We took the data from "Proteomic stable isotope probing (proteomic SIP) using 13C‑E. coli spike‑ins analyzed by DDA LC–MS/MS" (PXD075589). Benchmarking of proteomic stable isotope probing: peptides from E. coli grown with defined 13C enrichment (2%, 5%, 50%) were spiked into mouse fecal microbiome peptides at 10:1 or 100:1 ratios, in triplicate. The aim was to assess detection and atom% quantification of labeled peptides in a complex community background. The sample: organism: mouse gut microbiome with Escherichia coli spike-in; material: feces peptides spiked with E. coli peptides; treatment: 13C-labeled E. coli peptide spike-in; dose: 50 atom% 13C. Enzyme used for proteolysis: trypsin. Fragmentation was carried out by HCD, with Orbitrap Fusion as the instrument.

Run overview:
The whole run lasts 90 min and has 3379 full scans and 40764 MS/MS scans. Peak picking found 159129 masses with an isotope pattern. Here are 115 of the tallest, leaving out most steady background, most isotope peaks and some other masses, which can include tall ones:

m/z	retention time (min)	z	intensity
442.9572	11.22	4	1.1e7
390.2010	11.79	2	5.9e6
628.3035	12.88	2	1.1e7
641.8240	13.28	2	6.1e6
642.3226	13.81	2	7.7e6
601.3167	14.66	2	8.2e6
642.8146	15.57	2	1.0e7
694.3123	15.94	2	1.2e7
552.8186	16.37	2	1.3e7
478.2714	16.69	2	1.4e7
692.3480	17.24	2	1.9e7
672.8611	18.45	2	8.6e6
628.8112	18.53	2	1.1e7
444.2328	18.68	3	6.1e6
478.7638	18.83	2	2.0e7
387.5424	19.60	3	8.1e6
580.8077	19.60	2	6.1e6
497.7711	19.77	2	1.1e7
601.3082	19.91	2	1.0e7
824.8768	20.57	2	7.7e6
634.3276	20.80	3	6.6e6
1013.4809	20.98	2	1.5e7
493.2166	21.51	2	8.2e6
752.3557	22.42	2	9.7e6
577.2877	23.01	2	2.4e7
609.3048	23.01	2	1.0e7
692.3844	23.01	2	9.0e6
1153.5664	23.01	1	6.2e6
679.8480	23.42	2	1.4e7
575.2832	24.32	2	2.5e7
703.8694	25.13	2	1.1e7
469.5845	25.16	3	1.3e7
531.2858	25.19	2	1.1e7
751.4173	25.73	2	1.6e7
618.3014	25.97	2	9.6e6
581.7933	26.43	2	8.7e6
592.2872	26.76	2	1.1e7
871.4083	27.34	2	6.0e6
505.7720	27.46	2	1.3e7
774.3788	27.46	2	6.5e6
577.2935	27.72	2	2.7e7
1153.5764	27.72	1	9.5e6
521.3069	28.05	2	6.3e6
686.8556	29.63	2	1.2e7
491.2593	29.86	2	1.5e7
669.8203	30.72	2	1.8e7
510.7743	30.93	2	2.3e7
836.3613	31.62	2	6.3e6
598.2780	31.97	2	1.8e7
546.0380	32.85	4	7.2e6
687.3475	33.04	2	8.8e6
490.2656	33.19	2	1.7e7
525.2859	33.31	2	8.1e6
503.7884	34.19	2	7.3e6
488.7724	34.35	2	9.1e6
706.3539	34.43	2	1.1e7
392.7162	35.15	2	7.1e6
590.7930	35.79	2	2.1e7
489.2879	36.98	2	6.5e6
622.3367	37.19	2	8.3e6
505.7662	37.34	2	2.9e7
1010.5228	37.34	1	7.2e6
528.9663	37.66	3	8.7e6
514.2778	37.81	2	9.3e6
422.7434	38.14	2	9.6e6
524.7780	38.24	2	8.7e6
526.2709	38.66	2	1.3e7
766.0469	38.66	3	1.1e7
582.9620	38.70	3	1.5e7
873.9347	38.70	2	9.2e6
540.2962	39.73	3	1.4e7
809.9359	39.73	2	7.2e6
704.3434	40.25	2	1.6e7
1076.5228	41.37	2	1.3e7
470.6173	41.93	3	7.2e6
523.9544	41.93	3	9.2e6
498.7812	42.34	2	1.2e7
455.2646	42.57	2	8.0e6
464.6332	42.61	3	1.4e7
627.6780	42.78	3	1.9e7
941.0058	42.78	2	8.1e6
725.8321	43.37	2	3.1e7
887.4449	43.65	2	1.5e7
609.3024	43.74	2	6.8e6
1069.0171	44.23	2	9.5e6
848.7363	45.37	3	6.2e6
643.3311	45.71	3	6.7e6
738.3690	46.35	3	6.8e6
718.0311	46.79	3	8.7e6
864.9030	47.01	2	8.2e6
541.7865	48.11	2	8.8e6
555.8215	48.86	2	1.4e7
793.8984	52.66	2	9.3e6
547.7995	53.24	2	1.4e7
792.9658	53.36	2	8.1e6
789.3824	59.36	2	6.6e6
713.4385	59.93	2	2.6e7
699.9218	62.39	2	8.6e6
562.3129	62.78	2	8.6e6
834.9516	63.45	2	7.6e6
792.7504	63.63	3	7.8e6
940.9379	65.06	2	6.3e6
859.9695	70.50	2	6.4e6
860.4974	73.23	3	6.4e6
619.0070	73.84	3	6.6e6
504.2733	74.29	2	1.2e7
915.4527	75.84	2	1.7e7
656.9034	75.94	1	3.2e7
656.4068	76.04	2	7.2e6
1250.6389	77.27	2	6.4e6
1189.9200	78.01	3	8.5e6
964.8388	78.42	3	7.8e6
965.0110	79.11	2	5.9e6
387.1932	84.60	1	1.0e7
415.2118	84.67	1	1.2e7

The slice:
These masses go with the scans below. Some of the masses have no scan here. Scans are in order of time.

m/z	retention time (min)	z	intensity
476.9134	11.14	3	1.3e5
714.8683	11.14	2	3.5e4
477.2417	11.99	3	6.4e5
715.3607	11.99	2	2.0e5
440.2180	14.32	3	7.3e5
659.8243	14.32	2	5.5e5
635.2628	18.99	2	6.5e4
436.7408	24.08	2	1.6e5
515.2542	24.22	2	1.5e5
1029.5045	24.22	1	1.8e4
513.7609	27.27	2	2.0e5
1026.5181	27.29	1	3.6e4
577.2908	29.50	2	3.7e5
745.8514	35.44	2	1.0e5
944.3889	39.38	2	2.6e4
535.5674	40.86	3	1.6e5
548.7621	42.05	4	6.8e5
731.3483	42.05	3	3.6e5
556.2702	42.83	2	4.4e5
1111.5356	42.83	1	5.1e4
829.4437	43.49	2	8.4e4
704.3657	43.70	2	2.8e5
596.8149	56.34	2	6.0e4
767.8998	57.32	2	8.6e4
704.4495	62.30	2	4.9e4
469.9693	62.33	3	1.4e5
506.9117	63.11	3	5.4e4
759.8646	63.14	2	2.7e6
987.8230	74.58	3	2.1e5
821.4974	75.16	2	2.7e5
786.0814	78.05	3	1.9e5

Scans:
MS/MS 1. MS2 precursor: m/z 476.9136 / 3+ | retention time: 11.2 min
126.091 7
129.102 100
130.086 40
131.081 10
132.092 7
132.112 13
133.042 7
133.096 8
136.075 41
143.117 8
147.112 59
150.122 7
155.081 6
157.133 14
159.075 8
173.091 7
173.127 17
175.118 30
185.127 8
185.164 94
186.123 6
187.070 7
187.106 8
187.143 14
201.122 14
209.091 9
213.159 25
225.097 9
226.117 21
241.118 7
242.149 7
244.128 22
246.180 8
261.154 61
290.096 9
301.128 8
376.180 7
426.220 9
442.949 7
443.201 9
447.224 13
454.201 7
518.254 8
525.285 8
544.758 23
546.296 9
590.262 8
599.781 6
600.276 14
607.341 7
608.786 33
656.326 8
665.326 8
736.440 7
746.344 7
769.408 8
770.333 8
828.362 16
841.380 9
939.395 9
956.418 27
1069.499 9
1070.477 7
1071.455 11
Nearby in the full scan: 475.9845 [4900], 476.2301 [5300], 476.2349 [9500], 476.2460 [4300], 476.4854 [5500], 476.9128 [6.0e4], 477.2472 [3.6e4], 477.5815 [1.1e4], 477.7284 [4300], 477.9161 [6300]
Marked peaks:
* 147.112 = y1 +K
* 261.154 = y2 +N
* 131.081 = y2++
* 376.180 = y3 +D
* 518.254 = y5 +AA
* 746.344 = y7 +PM
* 544.758 = y10++ +GER
* 608.786 = y11++ +Q
* 665.326 = y12++ +L
* 213.159 = b2 +VL
* 129.102 = y1-H2O
* 130.086 = y1-NH3
* 244.128 = y2-NH3
* 599.781 = y11-H2O++
* 600.276 = y11-NH3++
* 656.326 = y12-H2O++
* 185.164 = a2
* 159.075 = int(GE-CO)
* 187.070 = int(GE)
* 242.149 = int(LQ)
Top hit: VLQGERPMAADNK
Estimated confidence: confident, 99%
Other contenders: none

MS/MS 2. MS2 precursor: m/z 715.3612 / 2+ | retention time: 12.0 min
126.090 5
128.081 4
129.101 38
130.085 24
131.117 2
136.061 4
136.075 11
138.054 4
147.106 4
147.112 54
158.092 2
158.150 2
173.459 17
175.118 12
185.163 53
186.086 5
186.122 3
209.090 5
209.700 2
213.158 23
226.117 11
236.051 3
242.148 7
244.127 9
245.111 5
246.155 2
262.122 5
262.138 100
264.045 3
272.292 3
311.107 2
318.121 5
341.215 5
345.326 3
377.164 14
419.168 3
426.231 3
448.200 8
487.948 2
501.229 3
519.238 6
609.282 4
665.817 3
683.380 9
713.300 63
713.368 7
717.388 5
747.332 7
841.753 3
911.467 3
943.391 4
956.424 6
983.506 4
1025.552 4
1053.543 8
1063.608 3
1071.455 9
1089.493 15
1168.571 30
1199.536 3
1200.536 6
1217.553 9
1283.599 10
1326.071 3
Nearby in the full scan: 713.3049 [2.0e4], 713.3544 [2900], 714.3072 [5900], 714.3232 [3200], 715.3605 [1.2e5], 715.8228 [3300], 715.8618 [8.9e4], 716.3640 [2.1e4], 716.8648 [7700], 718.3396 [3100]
Compared with scan 1, this peptide measures about 0.99 Da heavier. The peaks in common include scan 1's b2 and y1. Moved by the same mass, divided by the ion's charge: that scan's y2 to 262.138, y3 to 377.164, y5 to 519.238, y7 to 747.332, y11++ to 609.282.
Marked peaks:
* 147.112 = y1 +K
* 262.138 = y2 +N(+0.98)
* 377.164 = y3 +D
* 448.200 = y4 +A
* 519.238 = y5 +A
* 747.332 = y7 +PM
* 1089.493 = y10 +GER
* 1217.553 = y11 +Q
* 609.282 = y11++
* 665.817 = y12++ +L
* 213.158 = b2 +VL
* 341.215 = b3 +Q
* 683.380 = b6 +GER
* 911.467 = b8 +PM
* 1053.543 = b10 +AA
* 1168.571 = b11 +D
* 1283.599 = b12 +N(+0.98)
* 129.101 = y1-H2O
* 130.085 = y1-NH3
* 244.127 = y2-H2O
* 245.111 = y2-NH3
* 501.229 = y5-H2O
* 1199.536 = y11-H2O
* 1200.536 = y11-NH3
* 185.163 = a2
* 1025.552 = a10
* 158.092 = int(QG-CO)
* 186.086 = int(QG)
* 242.148 = int(LQ)
Top hit: VLQGERPMAADN(+0.98)K
Estimated confidence: confident, 99%
Other contenders: none

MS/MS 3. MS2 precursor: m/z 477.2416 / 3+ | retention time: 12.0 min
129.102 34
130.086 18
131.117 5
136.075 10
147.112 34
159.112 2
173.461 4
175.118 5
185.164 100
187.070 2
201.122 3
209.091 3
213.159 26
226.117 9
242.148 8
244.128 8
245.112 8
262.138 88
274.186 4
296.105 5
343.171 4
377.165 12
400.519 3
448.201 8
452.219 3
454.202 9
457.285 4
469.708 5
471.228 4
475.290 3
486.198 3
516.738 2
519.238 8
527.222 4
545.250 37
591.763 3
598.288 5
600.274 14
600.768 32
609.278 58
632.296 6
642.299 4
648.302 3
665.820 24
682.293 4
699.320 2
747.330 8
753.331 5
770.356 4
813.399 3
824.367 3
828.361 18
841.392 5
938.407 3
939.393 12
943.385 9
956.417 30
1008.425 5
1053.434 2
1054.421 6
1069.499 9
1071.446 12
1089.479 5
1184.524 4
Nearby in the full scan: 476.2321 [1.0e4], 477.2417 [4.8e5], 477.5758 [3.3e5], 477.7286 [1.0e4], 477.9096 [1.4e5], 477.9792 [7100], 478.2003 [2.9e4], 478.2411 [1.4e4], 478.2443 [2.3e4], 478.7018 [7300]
The same neutral mass as scan 2, in a different charge state and at about the same time. The peaks in common include scan 2's y1, y2, y3, y4, y5, y7, y11++ and y12++.
Marked peaks:
* 147.112 = y1 +K
* 262.138 = y2 +N(+0.98)
* 377.165 = y3 +D
* 448.201 = y4 +A
* 519.238 = y5 +A
* 747.330 = y7 +PM
* 452.219 = y8++ +R
* 516.738 = y9++ +E
* 545.250 = y10++ +G
* 609.278 = y11++ +Q
* 665.820 = y12++ +L
* 213.159 = b2 +VL
* 642.299 = b12++
* 129.102 = y1-H2O
* 130.086 = y1-NH3
* 244.128 = y2-H2O
* 245.112 = y2-NH3
* 600.274 = y11-H2O++
* 600.768 = y11-NH3++
* 185.164 = a2
* 187.070 = int(GE)
* 242.148 = int(LQ)
* 343.171 = int(GER)
* 471.228 = int(QGER)
* 486.198 = int(PMAAD)
Top hit: VLQGERPMAADN(+0.98)K
Estimated confidence: confident, 99%
Other contenders: none

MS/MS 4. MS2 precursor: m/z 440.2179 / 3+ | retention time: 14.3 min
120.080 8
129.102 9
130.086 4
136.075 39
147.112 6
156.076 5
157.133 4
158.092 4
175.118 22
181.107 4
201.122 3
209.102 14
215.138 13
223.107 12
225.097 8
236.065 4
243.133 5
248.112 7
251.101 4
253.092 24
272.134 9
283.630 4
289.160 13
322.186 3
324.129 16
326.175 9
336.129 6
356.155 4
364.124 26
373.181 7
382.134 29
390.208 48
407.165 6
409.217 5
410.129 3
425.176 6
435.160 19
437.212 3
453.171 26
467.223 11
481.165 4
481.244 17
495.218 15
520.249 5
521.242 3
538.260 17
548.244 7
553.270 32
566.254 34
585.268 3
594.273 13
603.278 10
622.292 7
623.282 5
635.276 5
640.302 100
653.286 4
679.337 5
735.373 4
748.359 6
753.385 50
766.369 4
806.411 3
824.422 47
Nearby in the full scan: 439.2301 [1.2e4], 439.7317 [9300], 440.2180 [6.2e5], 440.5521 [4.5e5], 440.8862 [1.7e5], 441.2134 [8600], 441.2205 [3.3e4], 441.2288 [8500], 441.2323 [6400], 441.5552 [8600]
Marked peaks:
* 175.118 = y1 +R
* 289.160 = y2 +N
* 390.208 = y3 +T
* 553.270 = y4 +Y
* 640.302 = y5 +S
* 753.385 = y6 +I
* 824.422 = y7 +A
* 481.244 = y8++ +H
* 603.278 = y10++ +ED
* 243.133 = b2 +IE
* 495.218 = b4 +DH
* 248.112 = b4++
* 566.254 = b5 +A
* 283.630 = b5++
* 679.337 = b6 +I
* 766.369 = b7 +S
* 158.092 = y1-NH3
* 272.134 = y2-NH3
* 373.181 = y3-NH3
* 622.292 = y5-H2O
* 623.282 = y5-NH3
* 735.373 = y6-H2O
* 806.411 = y7-H2O
* 594.273 = y10-H2O++
* 548.244 = b5-H2O
* 748.359 = b7-H2O
* 215.138 = a2
* 467.223 = a4
* 538.260 = a5
* 181.107 = int(HA-CO)
* 201.122 = int(IS)
* 209.102 = int(HA)
* 223.107 = int(SY-CO)
* 225.097 = int(DH-CO)
* 251.101 = int(SY)
* 253.092 = int(DH)
* 322.186 = int(HAI)
* 324.129 = int(DHA)
* 364.124 = int(EDH-H2O)
* 382.134 = int(EDH)
* 409.217 = int(HAIS)
* 437.212 = int(DHAI)
* 453.171 = int(EDHA)
* 136.075 = immonium Y
Top hit: IEDHAISYTNR
Estimated confidence: confident, 99%
Other contenders: none

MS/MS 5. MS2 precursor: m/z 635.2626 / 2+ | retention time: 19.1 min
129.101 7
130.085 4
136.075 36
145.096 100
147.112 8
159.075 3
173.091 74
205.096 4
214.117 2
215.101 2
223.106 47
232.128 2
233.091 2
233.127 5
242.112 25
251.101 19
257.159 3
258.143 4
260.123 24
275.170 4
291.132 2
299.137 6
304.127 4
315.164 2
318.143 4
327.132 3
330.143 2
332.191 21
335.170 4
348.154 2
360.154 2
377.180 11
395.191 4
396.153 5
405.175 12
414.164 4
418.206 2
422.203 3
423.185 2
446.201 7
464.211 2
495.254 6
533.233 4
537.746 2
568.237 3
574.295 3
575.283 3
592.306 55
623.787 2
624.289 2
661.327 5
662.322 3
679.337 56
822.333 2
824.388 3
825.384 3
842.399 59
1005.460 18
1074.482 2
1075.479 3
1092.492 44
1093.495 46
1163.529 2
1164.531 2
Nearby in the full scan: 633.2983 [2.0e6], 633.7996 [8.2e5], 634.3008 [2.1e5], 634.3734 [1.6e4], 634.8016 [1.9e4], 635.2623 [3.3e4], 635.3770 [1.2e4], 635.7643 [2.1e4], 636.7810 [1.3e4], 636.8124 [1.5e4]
Marked peaks: none made
Top hit: not identified

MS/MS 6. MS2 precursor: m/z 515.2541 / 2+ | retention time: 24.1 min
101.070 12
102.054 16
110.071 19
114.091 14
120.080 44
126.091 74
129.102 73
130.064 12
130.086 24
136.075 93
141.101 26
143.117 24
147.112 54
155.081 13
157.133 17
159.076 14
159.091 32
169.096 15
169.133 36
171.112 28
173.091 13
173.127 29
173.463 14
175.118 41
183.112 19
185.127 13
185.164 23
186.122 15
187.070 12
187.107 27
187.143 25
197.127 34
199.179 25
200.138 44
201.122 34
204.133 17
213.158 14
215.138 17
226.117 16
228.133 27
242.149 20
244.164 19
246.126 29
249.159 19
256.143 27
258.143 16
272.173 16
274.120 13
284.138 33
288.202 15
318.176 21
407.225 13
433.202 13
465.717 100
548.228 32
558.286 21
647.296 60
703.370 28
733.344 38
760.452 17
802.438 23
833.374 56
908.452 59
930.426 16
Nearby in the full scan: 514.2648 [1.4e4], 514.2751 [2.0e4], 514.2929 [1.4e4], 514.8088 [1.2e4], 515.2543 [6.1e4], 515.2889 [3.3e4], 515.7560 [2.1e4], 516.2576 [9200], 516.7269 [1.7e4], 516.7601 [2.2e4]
Marked peaks:
* 147.112 = y1 +K
* 204.133 = y2 +G
* 318.176 = y3 +N
* 433.202 = y4 +D
* 548.228 = y5 +D
* 647.296 = y6 +V
* 833.374 = y7 +W
* 930.426 = y8 +P
* 465.717 = y8++
* 197.127 = b2 +VP
* 129.102 = y1-H2O
* 130.086 = y1-NH3
* 186.122 = y2-H2O
* 187.107 = y2-NH3
* 169.133 = a2
* 159.091 = immonium W
Top hit: VPWVDDNGK
Estimated confidence: confident, 99%
Other contenders: none

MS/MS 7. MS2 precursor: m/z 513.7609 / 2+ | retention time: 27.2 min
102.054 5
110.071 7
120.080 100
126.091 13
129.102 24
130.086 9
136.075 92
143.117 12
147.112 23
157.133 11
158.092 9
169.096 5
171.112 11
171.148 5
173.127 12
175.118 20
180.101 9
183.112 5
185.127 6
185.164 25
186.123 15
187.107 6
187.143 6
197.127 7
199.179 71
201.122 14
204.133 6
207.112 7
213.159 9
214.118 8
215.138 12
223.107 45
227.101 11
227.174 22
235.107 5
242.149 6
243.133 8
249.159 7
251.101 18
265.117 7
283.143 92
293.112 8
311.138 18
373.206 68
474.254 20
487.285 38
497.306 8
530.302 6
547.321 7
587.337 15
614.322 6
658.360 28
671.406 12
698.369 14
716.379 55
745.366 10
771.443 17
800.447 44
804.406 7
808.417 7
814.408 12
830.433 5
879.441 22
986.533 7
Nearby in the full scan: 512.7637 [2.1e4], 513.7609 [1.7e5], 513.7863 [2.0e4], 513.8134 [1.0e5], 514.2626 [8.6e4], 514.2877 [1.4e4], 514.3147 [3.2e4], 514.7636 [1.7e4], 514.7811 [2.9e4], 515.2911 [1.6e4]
Marked peaks:
* 147.112 = y1 +K
* 373.206 = y3 +PE
* 474.254 = y4 +T
* 587.337 = y5 +I
* 716.379 = y6 +E
* 879.441 = y7 +Y
* 311.138 = b2 +FY
* 129.102 = y1-H2O
* 130.086 = y1-NH3
* 698.369 = y6-H2O
* 283.143 = a2
* 187.143 = int(IT-CO)
* 197.127 = int(IT-H2O)
* 215.138 = int(IT)
* 227.101 = int(PE)
* 243.133 = int(EI)
* 265.117 = int(YE-CO)
* 293.112 = int(YE)
* 102.054 = immonium E
* 120.080 = immonium F
* 136.075 = immonium Y
Top hit: FYEITPEK
Estimated confidence: confident, 99%
Other contenders: none

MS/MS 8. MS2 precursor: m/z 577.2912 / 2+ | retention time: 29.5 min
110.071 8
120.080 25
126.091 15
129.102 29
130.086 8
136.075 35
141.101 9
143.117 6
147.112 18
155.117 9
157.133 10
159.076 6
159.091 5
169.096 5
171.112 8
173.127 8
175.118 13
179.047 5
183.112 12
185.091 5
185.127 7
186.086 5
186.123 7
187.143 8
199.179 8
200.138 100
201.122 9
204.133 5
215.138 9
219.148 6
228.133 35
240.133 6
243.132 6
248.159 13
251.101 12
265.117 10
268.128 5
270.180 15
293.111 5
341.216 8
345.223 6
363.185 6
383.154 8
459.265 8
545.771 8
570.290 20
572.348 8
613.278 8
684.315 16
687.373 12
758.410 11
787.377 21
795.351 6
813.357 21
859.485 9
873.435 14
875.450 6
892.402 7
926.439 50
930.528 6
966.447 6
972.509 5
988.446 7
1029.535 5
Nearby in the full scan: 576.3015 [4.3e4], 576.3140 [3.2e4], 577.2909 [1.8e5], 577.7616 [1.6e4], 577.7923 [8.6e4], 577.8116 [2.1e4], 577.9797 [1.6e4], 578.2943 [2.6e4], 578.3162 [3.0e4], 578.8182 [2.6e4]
Marked peaks:
* 147.112 = y1 +K
* 248.159 = y2 +T
* 363.185 = y3 +D
* 613.278 = y5 +SY
* 684.315 = y6 +A
* 813.357 = y7 +E
* 926.439 = y8 +L
* 228.133 = b2 +NI
* 341.216 = b3 +L
* 129.102 = y1-H2O
* 130.086 = y1-NH3
* 795.351 = y7-H2O
* 200.138 = a2
* 159.076 = int(AS)
* 215.138 = int(LE-CO)
* 243.132 = int(LE)
* 251.101 = int(SY)
* 136.075 = immonium Y
Top hit: NILEASYDTK
Estimated confidence: confident, 99%
Other contenders: none

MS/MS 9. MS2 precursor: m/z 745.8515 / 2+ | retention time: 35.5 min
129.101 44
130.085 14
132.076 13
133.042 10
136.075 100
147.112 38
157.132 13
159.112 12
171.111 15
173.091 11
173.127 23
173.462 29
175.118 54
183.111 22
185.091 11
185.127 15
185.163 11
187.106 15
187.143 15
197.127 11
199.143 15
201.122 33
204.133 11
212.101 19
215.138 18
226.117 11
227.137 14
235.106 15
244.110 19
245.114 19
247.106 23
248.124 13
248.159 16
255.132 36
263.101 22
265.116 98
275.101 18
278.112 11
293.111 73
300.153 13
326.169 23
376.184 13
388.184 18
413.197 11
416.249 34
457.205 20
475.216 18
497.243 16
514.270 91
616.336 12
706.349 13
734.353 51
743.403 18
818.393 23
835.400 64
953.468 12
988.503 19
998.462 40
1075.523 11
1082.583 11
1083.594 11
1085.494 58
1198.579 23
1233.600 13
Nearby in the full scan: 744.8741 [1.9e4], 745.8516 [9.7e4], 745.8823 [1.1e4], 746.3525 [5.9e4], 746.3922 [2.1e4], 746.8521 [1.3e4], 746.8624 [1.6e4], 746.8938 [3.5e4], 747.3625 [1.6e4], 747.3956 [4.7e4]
Marked peaks:
* 175.118 = y1 +R
* 514.270 = y5
* 734.353 = y7 +GY
* 835.400 = y8 +T
* 998.462 = y9 +Y
* 1085.494 = y10 +S
* 1198.579 = y11 +L
* 293.111 = b2 +EY
* 497.243 = y5-NH3
* 275.101 = b2-H2O
* 388.184 = b3-H2O
* 475.216 = b4-H2O
* 265.116 = a2
* 173.127 = int(LS-CO)
* 183.111 = int(LS-H2O)
* 201.122 = int(LS)
* 212.101 = int(PGG)
* 136.075 = immonium Y
Top hit: EYLSYTGYPGGQR
Estimated confidence: confident, 99%
Other contenders: none

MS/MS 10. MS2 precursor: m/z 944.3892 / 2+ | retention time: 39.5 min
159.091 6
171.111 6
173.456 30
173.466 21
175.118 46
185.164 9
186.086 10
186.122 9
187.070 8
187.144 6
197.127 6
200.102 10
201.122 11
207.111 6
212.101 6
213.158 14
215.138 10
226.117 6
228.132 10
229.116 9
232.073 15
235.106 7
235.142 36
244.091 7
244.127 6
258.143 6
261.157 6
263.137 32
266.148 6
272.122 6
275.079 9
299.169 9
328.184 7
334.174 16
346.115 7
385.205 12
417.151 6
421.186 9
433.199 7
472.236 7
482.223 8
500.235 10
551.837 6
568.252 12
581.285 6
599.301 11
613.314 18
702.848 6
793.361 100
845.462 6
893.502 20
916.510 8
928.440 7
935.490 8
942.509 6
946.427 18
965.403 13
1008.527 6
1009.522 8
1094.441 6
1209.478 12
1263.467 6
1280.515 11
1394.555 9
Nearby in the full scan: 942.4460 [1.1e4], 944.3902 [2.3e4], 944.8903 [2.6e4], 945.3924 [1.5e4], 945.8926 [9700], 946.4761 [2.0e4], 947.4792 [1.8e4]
Marked peaks:
* 175.118 = y1 +R
* 421.186 = y3 +MD
* 568.252 = y4 +F
* 793.361 = y7 +PGA
* 965.403 = y9 +GD
* 1094.441 = y10 +E
* 1209.478 = y11 +D
* 1280.515 = y12 +A
* 1394.555 = y13 +N
* 263.137 = b2 +YV
* 334.174 = b3 +A
* 235.142 = a2
* 226.117 = int(PGA)
* 346.115 = int(AC(+57.02)N)
* 417.151 = int(AC(+57.02)NA)
Top hit: YVAC(+57.02)NADEGDPGAFMDR
Estimated confidence: confident, 99%
Other contenders: none

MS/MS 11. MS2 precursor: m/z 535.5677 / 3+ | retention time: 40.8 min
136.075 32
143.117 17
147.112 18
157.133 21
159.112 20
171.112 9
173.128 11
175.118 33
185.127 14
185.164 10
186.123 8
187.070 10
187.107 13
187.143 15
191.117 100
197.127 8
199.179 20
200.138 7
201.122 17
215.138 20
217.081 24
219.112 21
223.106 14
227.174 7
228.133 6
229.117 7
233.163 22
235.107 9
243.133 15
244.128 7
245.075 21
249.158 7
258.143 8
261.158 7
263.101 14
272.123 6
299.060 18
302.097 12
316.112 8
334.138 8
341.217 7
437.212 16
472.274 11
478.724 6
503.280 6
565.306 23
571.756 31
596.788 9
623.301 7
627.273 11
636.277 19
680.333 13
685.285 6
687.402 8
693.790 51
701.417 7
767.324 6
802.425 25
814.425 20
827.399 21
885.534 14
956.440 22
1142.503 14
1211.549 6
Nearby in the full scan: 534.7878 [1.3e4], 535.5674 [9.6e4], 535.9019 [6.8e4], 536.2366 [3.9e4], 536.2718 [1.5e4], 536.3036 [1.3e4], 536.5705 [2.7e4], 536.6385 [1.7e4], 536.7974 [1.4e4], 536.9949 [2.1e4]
Marked peaks:
* 175.118 = y1 +R
* 437.212 = y3 +FD
* 565.306 = y4 +K
* 680.333 = y5 +D
* 827.399 = y6 +F
* 956.440 = y7 +E
* 478.724 = y7++
* 1142.503 = y9 +GE
* 571.756 = y9++
* 636.277 = y10++ +E
* 693.790 = y11++ +D
* 767.324 = y12++ +F
* 219.112 = b2 +AF
* 334.138 = b3 +D
* 627.273 = y10-H2O++
* 191.117 = a2
* 302.097 = int(DEG)
* 316.112 = int(EGE)
Top hit: AFDEGEEFDKFDR
Estimated confidence: confident, 99%
Other contenders: none

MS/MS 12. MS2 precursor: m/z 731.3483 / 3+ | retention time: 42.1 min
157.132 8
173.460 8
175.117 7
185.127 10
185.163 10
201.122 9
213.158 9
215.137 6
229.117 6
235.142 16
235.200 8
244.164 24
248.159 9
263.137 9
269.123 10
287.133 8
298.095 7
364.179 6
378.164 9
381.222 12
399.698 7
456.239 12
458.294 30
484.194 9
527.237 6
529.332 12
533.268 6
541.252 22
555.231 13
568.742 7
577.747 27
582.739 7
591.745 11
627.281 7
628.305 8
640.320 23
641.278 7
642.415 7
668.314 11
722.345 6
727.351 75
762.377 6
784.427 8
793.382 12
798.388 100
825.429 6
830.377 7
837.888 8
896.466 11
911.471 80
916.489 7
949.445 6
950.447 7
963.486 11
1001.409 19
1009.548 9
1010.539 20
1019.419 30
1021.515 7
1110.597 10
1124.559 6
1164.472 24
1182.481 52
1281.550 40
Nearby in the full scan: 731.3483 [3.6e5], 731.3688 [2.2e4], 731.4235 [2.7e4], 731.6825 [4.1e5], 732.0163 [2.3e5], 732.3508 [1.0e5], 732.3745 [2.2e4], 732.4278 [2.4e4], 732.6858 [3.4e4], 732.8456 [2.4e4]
Marked peaks:
* 244.164 = y2 +PK
* 381.222 = y3 +H
* 541.252 = y4 +C(+57.02)
* 640.320 = y5 +V
* 727.351 = y6 +S
* 364.179 = y6++
* 798.388 = y7 +A
* 399.698 = y7++
* 911.471 = y8 +L
* 456.239 = y8++
* 1010.539 = y9 +V
* 263.137 = b2 +VY
* 378.164 = b3 +D
* 628.305 = b5 +LH
* 1019.419 = b9
* 1182.481 = b10 +Y
* 591.745 = b10++
* 1281.550 = b11 +V
* 641.278 = b11++
* 1001.409 = b9-H2O
* 1164.472 = b10-H2O
* 582.739 = b10-H2O++
* 235.142 = a2
* 157.132 = int(LA-CO)
* 185.127 = int(LA)
* 185.163 = int(VL-CO)
* 201.122 = int(DL-CO)
* 213.158 = int(VL)
* 229.117 = int(DL)
* 298.095 = int(C(+57.02)H)
* 484.194 = int(SVC(+57.02)H)
Top hit: VYDLHGSC(+57.02)SYVLASVC(+57.02)HPK
Estimated confidence: confident, 99%
Other contenders: none

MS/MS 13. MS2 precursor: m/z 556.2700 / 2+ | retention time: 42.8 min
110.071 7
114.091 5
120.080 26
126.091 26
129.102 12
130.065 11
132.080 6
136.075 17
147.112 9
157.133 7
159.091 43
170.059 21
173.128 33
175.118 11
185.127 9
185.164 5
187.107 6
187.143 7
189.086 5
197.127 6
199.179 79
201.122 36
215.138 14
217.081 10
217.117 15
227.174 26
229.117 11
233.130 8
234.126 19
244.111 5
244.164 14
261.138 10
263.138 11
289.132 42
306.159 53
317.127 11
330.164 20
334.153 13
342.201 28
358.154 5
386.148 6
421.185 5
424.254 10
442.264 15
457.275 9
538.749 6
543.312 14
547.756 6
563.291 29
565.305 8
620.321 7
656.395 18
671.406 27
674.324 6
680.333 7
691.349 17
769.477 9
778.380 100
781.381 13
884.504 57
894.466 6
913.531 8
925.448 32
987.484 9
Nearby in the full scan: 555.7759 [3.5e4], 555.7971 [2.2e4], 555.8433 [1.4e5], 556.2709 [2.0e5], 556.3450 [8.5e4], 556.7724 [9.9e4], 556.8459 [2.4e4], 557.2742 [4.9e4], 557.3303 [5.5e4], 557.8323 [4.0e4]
Marked peaks:
* 263.138 = y2 +PF
* 563.291 = y5 +GSR
* 691.349 = y6 +Q
* 778.380 = y7 +S
* 925.448 = y8 +F
* 334.153 = b2 +WF
* 421.185 = b3 +S
* 674.324 = y6-NH3
* 306.159 = a2
* 547.756 = p-NH3++
* 120.080 = immonium F
* 159.091 = immonium W
Top hit: WFSQGSRPF
Estimated confidence: confident, 99%
Other contenders: none

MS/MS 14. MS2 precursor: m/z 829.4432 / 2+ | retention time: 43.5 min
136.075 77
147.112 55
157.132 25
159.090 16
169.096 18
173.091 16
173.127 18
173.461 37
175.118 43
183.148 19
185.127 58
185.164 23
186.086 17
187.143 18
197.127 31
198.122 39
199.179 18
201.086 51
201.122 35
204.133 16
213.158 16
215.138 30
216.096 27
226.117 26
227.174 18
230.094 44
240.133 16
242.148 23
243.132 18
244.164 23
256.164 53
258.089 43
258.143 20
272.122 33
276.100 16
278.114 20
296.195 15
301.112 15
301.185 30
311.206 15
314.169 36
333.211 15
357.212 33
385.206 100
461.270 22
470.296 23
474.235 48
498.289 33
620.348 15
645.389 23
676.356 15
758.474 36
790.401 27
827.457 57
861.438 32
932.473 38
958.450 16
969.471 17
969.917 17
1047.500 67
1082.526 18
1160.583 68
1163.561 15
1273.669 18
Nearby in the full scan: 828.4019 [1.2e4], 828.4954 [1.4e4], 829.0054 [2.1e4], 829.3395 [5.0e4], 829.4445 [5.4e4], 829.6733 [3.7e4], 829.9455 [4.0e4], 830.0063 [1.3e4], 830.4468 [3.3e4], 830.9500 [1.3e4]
Marked peaks:
* 147.112 = y1 +K
* 333.211 = y3 +SV
* 461.270 = y5 +GA
* 676.356 = y7 +NT
* 790.401 = y8 +N
* 861.438 = y9 +A
* 932.473 = y10 +A
* 1047.500 = y11 +D
* 1160.583 = y12 +I
* 1273.669 = y13 +I
* 185.127 = b2 +LA
* 256.164 = b3 +A
* 385.206 = b4 +E
* 498.289 = b5 +I
* 157.132 = a2
* 357.212 = a4
* 470.296 = a5
* 216.096 = int(GAS)
* 240.133 = int(ASV-H2O)
* 258.143 = int(ASV)
* 272.122 = int(AAE)
* 314.169 = int(AEI)
Top hit: LAAEIIDAANNTGASVK
Estimated confidence: confident, 99%
Other contenders: none

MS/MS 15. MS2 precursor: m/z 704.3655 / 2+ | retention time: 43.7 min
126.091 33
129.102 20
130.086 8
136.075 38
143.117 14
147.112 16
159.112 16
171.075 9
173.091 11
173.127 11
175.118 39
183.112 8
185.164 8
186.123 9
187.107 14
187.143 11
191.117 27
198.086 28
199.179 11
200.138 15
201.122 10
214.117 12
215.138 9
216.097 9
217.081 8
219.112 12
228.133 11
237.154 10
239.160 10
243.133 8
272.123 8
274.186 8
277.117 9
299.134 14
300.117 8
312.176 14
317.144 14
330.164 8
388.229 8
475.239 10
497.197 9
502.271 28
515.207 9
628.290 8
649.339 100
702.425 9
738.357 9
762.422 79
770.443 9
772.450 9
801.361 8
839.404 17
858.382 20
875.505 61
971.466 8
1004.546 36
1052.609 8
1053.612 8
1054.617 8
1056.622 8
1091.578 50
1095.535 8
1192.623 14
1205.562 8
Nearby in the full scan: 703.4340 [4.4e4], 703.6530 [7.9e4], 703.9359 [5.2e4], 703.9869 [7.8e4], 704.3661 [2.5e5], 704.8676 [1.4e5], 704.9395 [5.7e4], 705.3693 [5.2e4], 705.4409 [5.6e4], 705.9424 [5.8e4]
Marked peaks:
* 175.118 = y1 +R
* 274.186 = y2 +V
* 388.229 = y3 +N
* 502.271 = y4 +N
* 649.339 = y5 +F
* 762.422 = y6 +I
* 875.505 = y7 +L
* 1004.546 = y8 +E
* 1091.578 = y9 +S
* 1192.623 = y10 +T
* 216.097 = b3 +GSA
* 317.144 = b4 +T
* 198.086 = b3-H2O
* 299.134 = b4-H2O
* 515.207 = b6-H2O
* 628.290 = b7-H2O
* 173.091 = int(AT)
* 186.123 = int(NV-CO)
* 214.117 = int(NV)
* 215.138 = int(EL-CO)
* 217.081 = int(SE)
* 243.133 = int(EL)
* 330.164 = int(SEL)
Top hit: GSATSELIFNNVR
Estimated confidence: confident, 99%
Other contenders: none

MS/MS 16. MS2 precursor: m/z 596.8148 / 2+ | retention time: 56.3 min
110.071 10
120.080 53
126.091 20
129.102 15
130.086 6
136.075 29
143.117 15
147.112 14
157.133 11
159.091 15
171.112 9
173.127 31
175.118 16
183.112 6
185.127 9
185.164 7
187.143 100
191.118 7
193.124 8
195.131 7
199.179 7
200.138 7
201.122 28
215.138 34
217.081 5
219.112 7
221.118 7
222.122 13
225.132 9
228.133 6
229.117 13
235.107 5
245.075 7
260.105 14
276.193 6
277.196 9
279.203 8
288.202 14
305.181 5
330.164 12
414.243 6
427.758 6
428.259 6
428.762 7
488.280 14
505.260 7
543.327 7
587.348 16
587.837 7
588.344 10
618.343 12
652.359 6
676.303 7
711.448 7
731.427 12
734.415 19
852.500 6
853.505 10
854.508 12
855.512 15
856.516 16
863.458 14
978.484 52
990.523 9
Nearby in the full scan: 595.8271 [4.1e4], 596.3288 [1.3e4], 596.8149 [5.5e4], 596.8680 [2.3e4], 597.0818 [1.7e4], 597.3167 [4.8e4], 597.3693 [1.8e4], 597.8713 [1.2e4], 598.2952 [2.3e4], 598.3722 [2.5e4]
Marked peaks:
* 175.118 = y1 +R
* 288.202 = y2 +I
* 488.280 = y4 +AE
* 587.348 = y5 +V
* 734.415 = y6 +F
* 863.458 = y7 +E
* 978.484 = y8 +D
* 215.138 = b2 +TL
* 330.164 = b3 +D
* 187.143 = a2
* 120.080 = immonium F
Top hit: TLDEFVAEIR
Estimated confidence: confident, 99%
Other contenders: none

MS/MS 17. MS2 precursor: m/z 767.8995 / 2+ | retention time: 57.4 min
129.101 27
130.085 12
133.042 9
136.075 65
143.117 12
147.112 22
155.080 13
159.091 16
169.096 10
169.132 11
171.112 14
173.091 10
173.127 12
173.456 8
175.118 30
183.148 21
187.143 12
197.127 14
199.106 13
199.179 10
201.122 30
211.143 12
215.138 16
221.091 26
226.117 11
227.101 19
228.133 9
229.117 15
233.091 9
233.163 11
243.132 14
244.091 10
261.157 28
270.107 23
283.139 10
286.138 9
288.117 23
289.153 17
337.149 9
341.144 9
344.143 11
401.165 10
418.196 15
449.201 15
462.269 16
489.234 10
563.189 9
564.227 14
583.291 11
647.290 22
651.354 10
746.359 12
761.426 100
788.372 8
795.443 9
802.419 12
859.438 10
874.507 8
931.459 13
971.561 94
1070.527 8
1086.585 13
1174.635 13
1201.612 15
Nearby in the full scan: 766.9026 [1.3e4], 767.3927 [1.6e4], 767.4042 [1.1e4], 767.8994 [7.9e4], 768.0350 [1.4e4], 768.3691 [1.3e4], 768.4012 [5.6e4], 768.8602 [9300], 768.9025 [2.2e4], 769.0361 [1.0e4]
Marked peaks:
* 175.118 = y1 +R
* 761.426 = y6
* 874.507 = y7 +I
* 971.561 = y8 +P
* 1086.585 = y9 +D
* 1201.612 = y10 +D
* 221.091 = b2 +YG
* 449.201 = b4 +LD
* 564.227 = b5 +D
* 286.138 = int(GLD)
* 344.143 = int(LDD)
* 401.165 = int(GLDD)
* 136.075 = immonium Y
Top hit: YGLDDPIPVQYVR
Estimated confidence: confident, 99%
Other contenders: none

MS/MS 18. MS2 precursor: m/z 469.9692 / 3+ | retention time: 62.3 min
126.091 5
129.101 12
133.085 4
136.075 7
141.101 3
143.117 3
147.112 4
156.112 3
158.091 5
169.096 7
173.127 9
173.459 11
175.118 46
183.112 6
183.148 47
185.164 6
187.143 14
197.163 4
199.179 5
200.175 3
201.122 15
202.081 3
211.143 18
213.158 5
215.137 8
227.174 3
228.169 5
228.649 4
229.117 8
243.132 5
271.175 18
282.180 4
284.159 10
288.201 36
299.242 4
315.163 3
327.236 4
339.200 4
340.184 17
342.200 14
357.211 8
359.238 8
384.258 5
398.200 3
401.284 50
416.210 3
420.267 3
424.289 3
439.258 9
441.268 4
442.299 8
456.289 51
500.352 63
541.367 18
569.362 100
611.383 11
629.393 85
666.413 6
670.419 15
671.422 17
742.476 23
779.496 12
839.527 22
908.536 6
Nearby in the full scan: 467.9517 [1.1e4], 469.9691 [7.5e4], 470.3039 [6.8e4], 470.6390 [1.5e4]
Marked peaks:
* 175.118 = y1 +R
* 288.201 = y2 +I
* 401.284 = y3 +I
* 500.352 = y4 +V
* 629.393 = y5 +E
* 742.476 = y6 +L
* 839.527 = y7 +P
* 420.267 = y7++
* 228.169 = b2 +KV
* 569.362 = b5 +DII
* 666.413 = b6 +P
* 779.496 = b7 +L
* 908.536 = b8 +E
* 158.091 = y1-NH3
* 271.175 = y2-NH3
* 384.258 = y3-NH3
* 611.383 = y5-H2O
* 211.143 = b2-NH3
* 200.175 = a2
* 541.367 = a5
* 185.164 = int(VI-CO)
* 199.179 = int(II-CO)
* 201.122 = int(DI-CO)
* 213.158 = int(VI)
* 215.137 = int(LE-CO)
* 227.174 = int(II)
* 229.117 = int(DI)
* 243.132 = int(LE)
* 340.184 = int(PLE)
* 342.200 = int(DII)
* 441.268 = int(VDII)
Top hit: KVDIIPLEVIIR
Estimated confidence: confident, 99%
Other contenders: none

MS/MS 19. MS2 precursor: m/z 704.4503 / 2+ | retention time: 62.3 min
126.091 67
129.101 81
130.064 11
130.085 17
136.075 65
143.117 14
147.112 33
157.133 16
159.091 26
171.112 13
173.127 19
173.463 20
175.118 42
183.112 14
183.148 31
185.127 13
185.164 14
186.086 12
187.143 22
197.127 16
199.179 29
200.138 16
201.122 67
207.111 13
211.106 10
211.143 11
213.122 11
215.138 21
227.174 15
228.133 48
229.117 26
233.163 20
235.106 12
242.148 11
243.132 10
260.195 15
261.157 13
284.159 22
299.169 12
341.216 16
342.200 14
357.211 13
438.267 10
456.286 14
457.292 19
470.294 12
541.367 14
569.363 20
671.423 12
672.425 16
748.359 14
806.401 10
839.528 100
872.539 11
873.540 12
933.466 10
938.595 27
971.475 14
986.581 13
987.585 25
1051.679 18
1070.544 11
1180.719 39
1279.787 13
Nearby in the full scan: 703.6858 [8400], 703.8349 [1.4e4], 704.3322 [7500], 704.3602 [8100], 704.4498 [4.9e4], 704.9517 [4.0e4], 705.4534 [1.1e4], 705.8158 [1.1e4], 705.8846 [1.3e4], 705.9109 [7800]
The same neutral mass as scan 18, at another charge and at about the same time. The peaks in common include scan 18's b5, y1 and y7.
Marked peaks:
* 175.118 = y1 +R
* 839.528 = y7
* 1180.719 = y10 +DII
* 1279.787 = y11 +V
* 569.363 = b5
* 211.143 = b2-NH3
* 438.267 = b4-H2O
* 541.367 = a5
Top hit: KVDIIPLEVIIR
Estimated confidence: probable, 90%
Other contenders: none

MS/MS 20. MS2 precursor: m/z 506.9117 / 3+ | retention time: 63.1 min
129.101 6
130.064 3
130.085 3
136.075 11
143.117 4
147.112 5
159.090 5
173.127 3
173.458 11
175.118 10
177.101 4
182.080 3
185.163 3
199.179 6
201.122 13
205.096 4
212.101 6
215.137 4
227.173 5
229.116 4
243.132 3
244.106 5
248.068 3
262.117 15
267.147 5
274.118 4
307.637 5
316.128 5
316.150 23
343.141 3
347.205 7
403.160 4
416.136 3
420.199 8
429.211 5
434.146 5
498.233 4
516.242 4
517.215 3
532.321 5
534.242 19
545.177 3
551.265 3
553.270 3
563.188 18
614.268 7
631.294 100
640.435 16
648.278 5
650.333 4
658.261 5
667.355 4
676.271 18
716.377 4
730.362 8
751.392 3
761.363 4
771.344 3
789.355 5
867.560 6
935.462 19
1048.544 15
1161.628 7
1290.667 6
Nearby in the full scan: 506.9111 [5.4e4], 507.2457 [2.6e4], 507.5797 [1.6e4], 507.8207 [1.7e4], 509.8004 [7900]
Marked peaks:
* 175.118 = y1 +R
* 420.199 = y3 +MN
* 534.242 = y4 +N
* 631.294 = y5 +P
* 316.150 = y5++
* 730.362 = y6 +V
* 248.068 = b2 +C(+57.02)S
* 434.146 = b3 +W
* 563.188 = b4 +E
* 676.271 = b5 +I
* 789.355 = b6 +L
* 517.215 = y4-NH3
* 614.268 = y5-NH3
* 307.637 = y5-NH3++
* 416.136 = b3-H2O
* 545.177 = b4-H2O
* 658.261 = b5-H2O
* 771.344 = b6-H2O
* 648.278 = a5
* 761.363 = a6
* 199.179 = int(IL-CO)
* 212.101 = int(PN)
* 215.137 = int(EI-CO)
* 227.173 = int(IL)
* 243.132 = int(EI)
* 274.118 = int(SW)
* 316.128 = int(WE)
* 343.141 = int(PNM)
* 403.160 = int(SWE)
* 429.211 = int(WEI)
* 516.242 = int(SWEI)
* 159.090 = immonium W
Top hit: C(+57.02)SWEILVPNMNR
Estimated confidence: confident, 99%
Other contenders: none

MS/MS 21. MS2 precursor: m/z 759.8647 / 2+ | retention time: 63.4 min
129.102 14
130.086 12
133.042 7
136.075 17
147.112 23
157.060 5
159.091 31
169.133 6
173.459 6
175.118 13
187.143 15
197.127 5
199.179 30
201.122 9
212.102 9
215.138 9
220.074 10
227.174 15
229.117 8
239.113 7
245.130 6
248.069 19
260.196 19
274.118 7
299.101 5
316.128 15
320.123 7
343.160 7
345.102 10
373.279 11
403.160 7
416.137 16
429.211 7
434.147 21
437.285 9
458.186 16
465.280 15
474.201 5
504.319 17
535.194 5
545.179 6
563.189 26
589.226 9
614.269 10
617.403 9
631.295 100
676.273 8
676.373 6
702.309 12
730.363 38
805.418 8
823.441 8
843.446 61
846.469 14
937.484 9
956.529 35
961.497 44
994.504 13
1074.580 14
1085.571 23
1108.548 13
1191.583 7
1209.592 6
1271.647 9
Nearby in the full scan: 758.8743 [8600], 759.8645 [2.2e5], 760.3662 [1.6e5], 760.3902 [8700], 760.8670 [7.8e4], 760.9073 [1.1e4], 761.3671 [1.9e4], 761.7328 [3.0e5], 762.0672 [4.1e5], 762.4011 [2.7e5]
Same neutral mass as scan 20, at another charge and at about the same time. The peaks in common include scan 20's b2, b3, b4, b5, y1, y5 and y6.
Marked peaks:
* 175.118 = y1 +R
* 631.295 = y5
* 730.363 = y6 +V
* 843.446 = y7 +L
* 956.529 = y8 +I
* 1085.571 = y9 +E
* 1271.647 = y10 +W
* 248.069 = b2 +C(+57.02)S
* 434.147 = b3 +W
* 563.189 = b4 +E
* 676.273 = b5 +I
* 614.269 = y5-NH3
* 416.137 = b3-H2O
* 545.179 = b4-H2O
* 133.042 = a1
* 220.074 = a2
* 535.194 = a4
* 169.133 = int(VP-CO)
* 197.127 = int(VP)
* 199.179 = int(IL-CO)
* 212.102 = int(PN)
* 227.174 = int(IL)
* 274.118 = int(SW)
* 316.128 = int(WE)
* 403.160 = int(SWE)
* 429.211 = int(WEI)
* 159.091 = immonium W
Top hit: C(+57.02)SWEILVPNMNR
Estimated confidence: confident, 99%
Other contenders: none

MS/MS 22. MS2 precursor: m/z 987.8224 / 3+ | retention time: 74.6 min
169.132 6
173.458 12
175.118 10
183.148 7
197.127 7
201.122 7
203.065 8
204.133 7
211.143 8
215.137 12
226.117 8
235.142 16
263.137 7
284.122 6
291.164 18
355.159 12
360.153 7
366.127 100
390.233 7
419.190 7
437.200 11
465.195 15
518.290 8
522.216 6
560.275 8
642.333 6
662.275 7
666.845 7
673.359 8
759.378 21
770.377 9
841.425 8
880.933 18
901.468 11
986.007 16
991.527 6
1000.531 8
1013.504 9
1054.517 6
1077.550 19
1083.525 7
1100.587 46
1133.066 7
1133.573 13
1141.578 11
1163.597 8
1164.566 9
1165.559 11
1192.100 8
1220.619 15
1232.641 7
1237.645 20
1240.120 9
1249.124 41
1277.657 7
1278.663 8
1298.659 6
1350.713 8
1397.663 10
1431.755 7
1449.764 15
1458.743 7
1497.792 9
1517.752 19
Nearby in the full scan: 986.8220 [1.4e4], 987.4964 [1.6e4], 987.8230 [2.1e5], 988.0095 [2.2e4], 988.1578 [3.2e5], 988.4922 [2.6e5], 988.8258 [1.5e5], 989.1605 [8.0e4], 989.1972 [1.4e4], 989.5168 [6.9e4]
Marked peaks:
* 204.133 = y2 +GK
* 291.164 = y3 +S
* 390.233 = y4 +V
* 518.290 = y5 +Q
* 1100.587 = y11
* 1237.645 = y12 +H
* 1497.792 = y14 +FL
* 991.527 = y18++
* 1077.550 = y20++ +GD
* 1141.578 = y21++ +Q
* 1192.100 = y22++ +T
* 1220.619 = y23++ +G
* 1249.124 = y24++ +G
* 1298.659 = y25++ +V
* 203.065 = b2 +SD
* 366.127 = b3 +Y
* 465.195 = b4 +V
* 522.216 = b5 +G
* 1133.066 = y21-NH3++
* 1240.120 = y24-H2O++
* 662.275 = b7-H2O
* 437.200 = a4
* 235.142 = int(YV-CO)
* 263.137 = int(YV)
* 284.122 = int(PGE)
* 1133.573 = y21-NH3++ isotope
Top hit: SDYVGGTQGDLEEIFLHPGESVIQVSGK
Estimated confidence: confident, 99%
Other contenders: none

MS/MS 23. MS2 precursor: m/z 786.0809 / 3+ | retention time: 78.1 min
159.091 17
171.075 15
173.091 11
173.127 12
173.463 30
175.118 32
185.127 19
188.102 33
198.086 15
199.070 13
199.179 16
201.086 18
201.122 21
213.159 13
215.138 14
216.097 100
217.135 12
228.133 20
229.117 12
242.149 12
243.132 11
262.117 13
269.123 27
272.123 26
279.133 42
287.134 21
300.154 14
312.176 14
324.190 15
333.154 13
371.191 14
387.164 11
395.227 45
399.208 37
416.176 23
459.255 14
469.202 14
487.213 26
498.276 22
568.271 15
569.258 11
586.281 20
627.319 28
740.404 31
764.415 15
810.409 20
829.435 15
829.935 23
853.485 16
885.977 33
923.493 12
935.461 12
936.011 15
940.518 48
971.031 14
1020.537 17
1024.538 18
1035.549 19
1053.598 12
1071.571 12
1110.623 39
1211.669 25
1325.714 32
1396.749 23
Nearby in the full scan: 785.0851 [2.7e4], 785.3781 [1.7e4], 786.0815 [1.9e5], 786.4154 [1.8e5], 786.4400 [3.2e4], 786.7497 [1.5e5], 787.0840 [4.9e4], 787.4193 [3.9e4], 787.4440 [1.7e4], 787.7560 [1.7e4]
Marked peaks:
* 175.118 = y1 +R
* 312.176 = y2 +H
* 399.208 = y3 +S
* 498.276 = y4 +V
* 627.319 = y5 +E
* 740.404 = y6 +L
* 853.485 = y7 +L
* 940.518 = y8 +S
* 1053.598 = y9 +L
* 1110.623 = y10 +G
* 1211.669 = y11 +T
* 1325.714 = y12 +N
* 1396.749 = y13 +A
* 829.435 = y15++ +NF
* 885.977 = y16++ +L
* 1035.549 = y19++ +DAI
* 216.097 = b2 +NT
* 287.134 = b3 +A
* 586.281 = b6 +DAI
* 923.493 = y8-NH3
* 198.086 = b2-H2O
* 199.070 = b2-NH3
* 269.123 = b3-H2O
* 568.271 = b6-H2O
* 569.258 = b6-NH3
* 188.102 = a2
* 173.091 = int(TA)
* 173.127 = int(LS-CO)
* 185.127 = int(AI)
* 201.122 = int(LS)
* 215.138 = int(LE-CO)
* 228.133 = int(LN)
* 229.117 = int(EV)
* 243.132 = int(LE)
* 262.117 = int(NF)
* 300.154 = int(DAI)
* 333.154 = int(NFA)
* 371.191 = int(ADAI)
* 829.935 = y15++ isotope
Top hit: NTADAILNFANTGLSLLEVSHR
Estimated confidence: confident, 99%
Other contenders: none

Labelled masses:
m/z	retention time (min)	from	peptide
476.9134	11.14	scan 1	VLQGERPMAADNK
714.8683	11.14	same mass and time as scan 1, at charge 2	VLQGERPMAADNK
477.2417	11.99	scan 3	VLQGERPMAADN(+0.98)K
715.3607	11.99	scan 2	VLQGERPMAADN(+0.98)K
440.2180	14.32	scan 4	IEDHAISYTNR
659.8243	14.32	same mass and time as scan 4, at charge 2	IEDHAISYTNR
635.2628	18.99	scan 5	unknown
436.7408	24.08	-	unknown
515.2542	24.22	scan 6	VPWVDDNGK
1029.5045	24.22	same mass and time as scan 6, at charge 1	VPWVDDNGK
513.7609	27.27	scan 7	FYEITPEK
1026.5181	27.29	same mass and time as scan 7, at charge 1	FYEITPEK
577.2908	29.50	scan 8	NILEASYDTK
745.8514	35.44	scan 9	EYLSYTGYPGGQR
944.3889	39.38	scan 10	YVAC(+57.02)NADEGDPGAFMDR
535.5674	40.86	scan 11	AFDEGEEFDKFDR
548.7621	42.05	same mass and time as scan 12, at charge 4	VYDLHGSC(+57.02)SYVLASVC(+57.02)HPK
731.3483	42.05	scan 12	VYDLHGSC(+57.02)SYVLASVC(+57.02)HPK
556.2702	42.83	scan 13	WFSQGSRPF
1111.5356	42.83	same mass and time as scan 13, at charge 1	WFSQGSRPF
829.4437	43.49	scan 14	LAAEIIDAANNTGASVK
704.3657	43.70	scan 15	GSATSELIFNNVR
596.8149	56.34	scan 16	TLDEFVAEIR
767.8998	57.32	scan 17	YGLDDPIPVQYVR
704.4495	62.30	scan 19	KVDIIPLEVIIR
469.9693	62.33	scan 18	KVDIIPLEVIIR
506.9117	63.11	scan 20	C(+57.02)SWEILVPNMNR
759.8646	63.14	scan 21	C(+57.02)SWEILVPNMNR
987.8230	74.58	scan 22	SDYVGGTQGDLEEIFLHPGESVIQVSGK
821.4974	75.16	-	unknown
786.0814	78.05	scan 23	NTADAILNFANTGLSLLEVSHR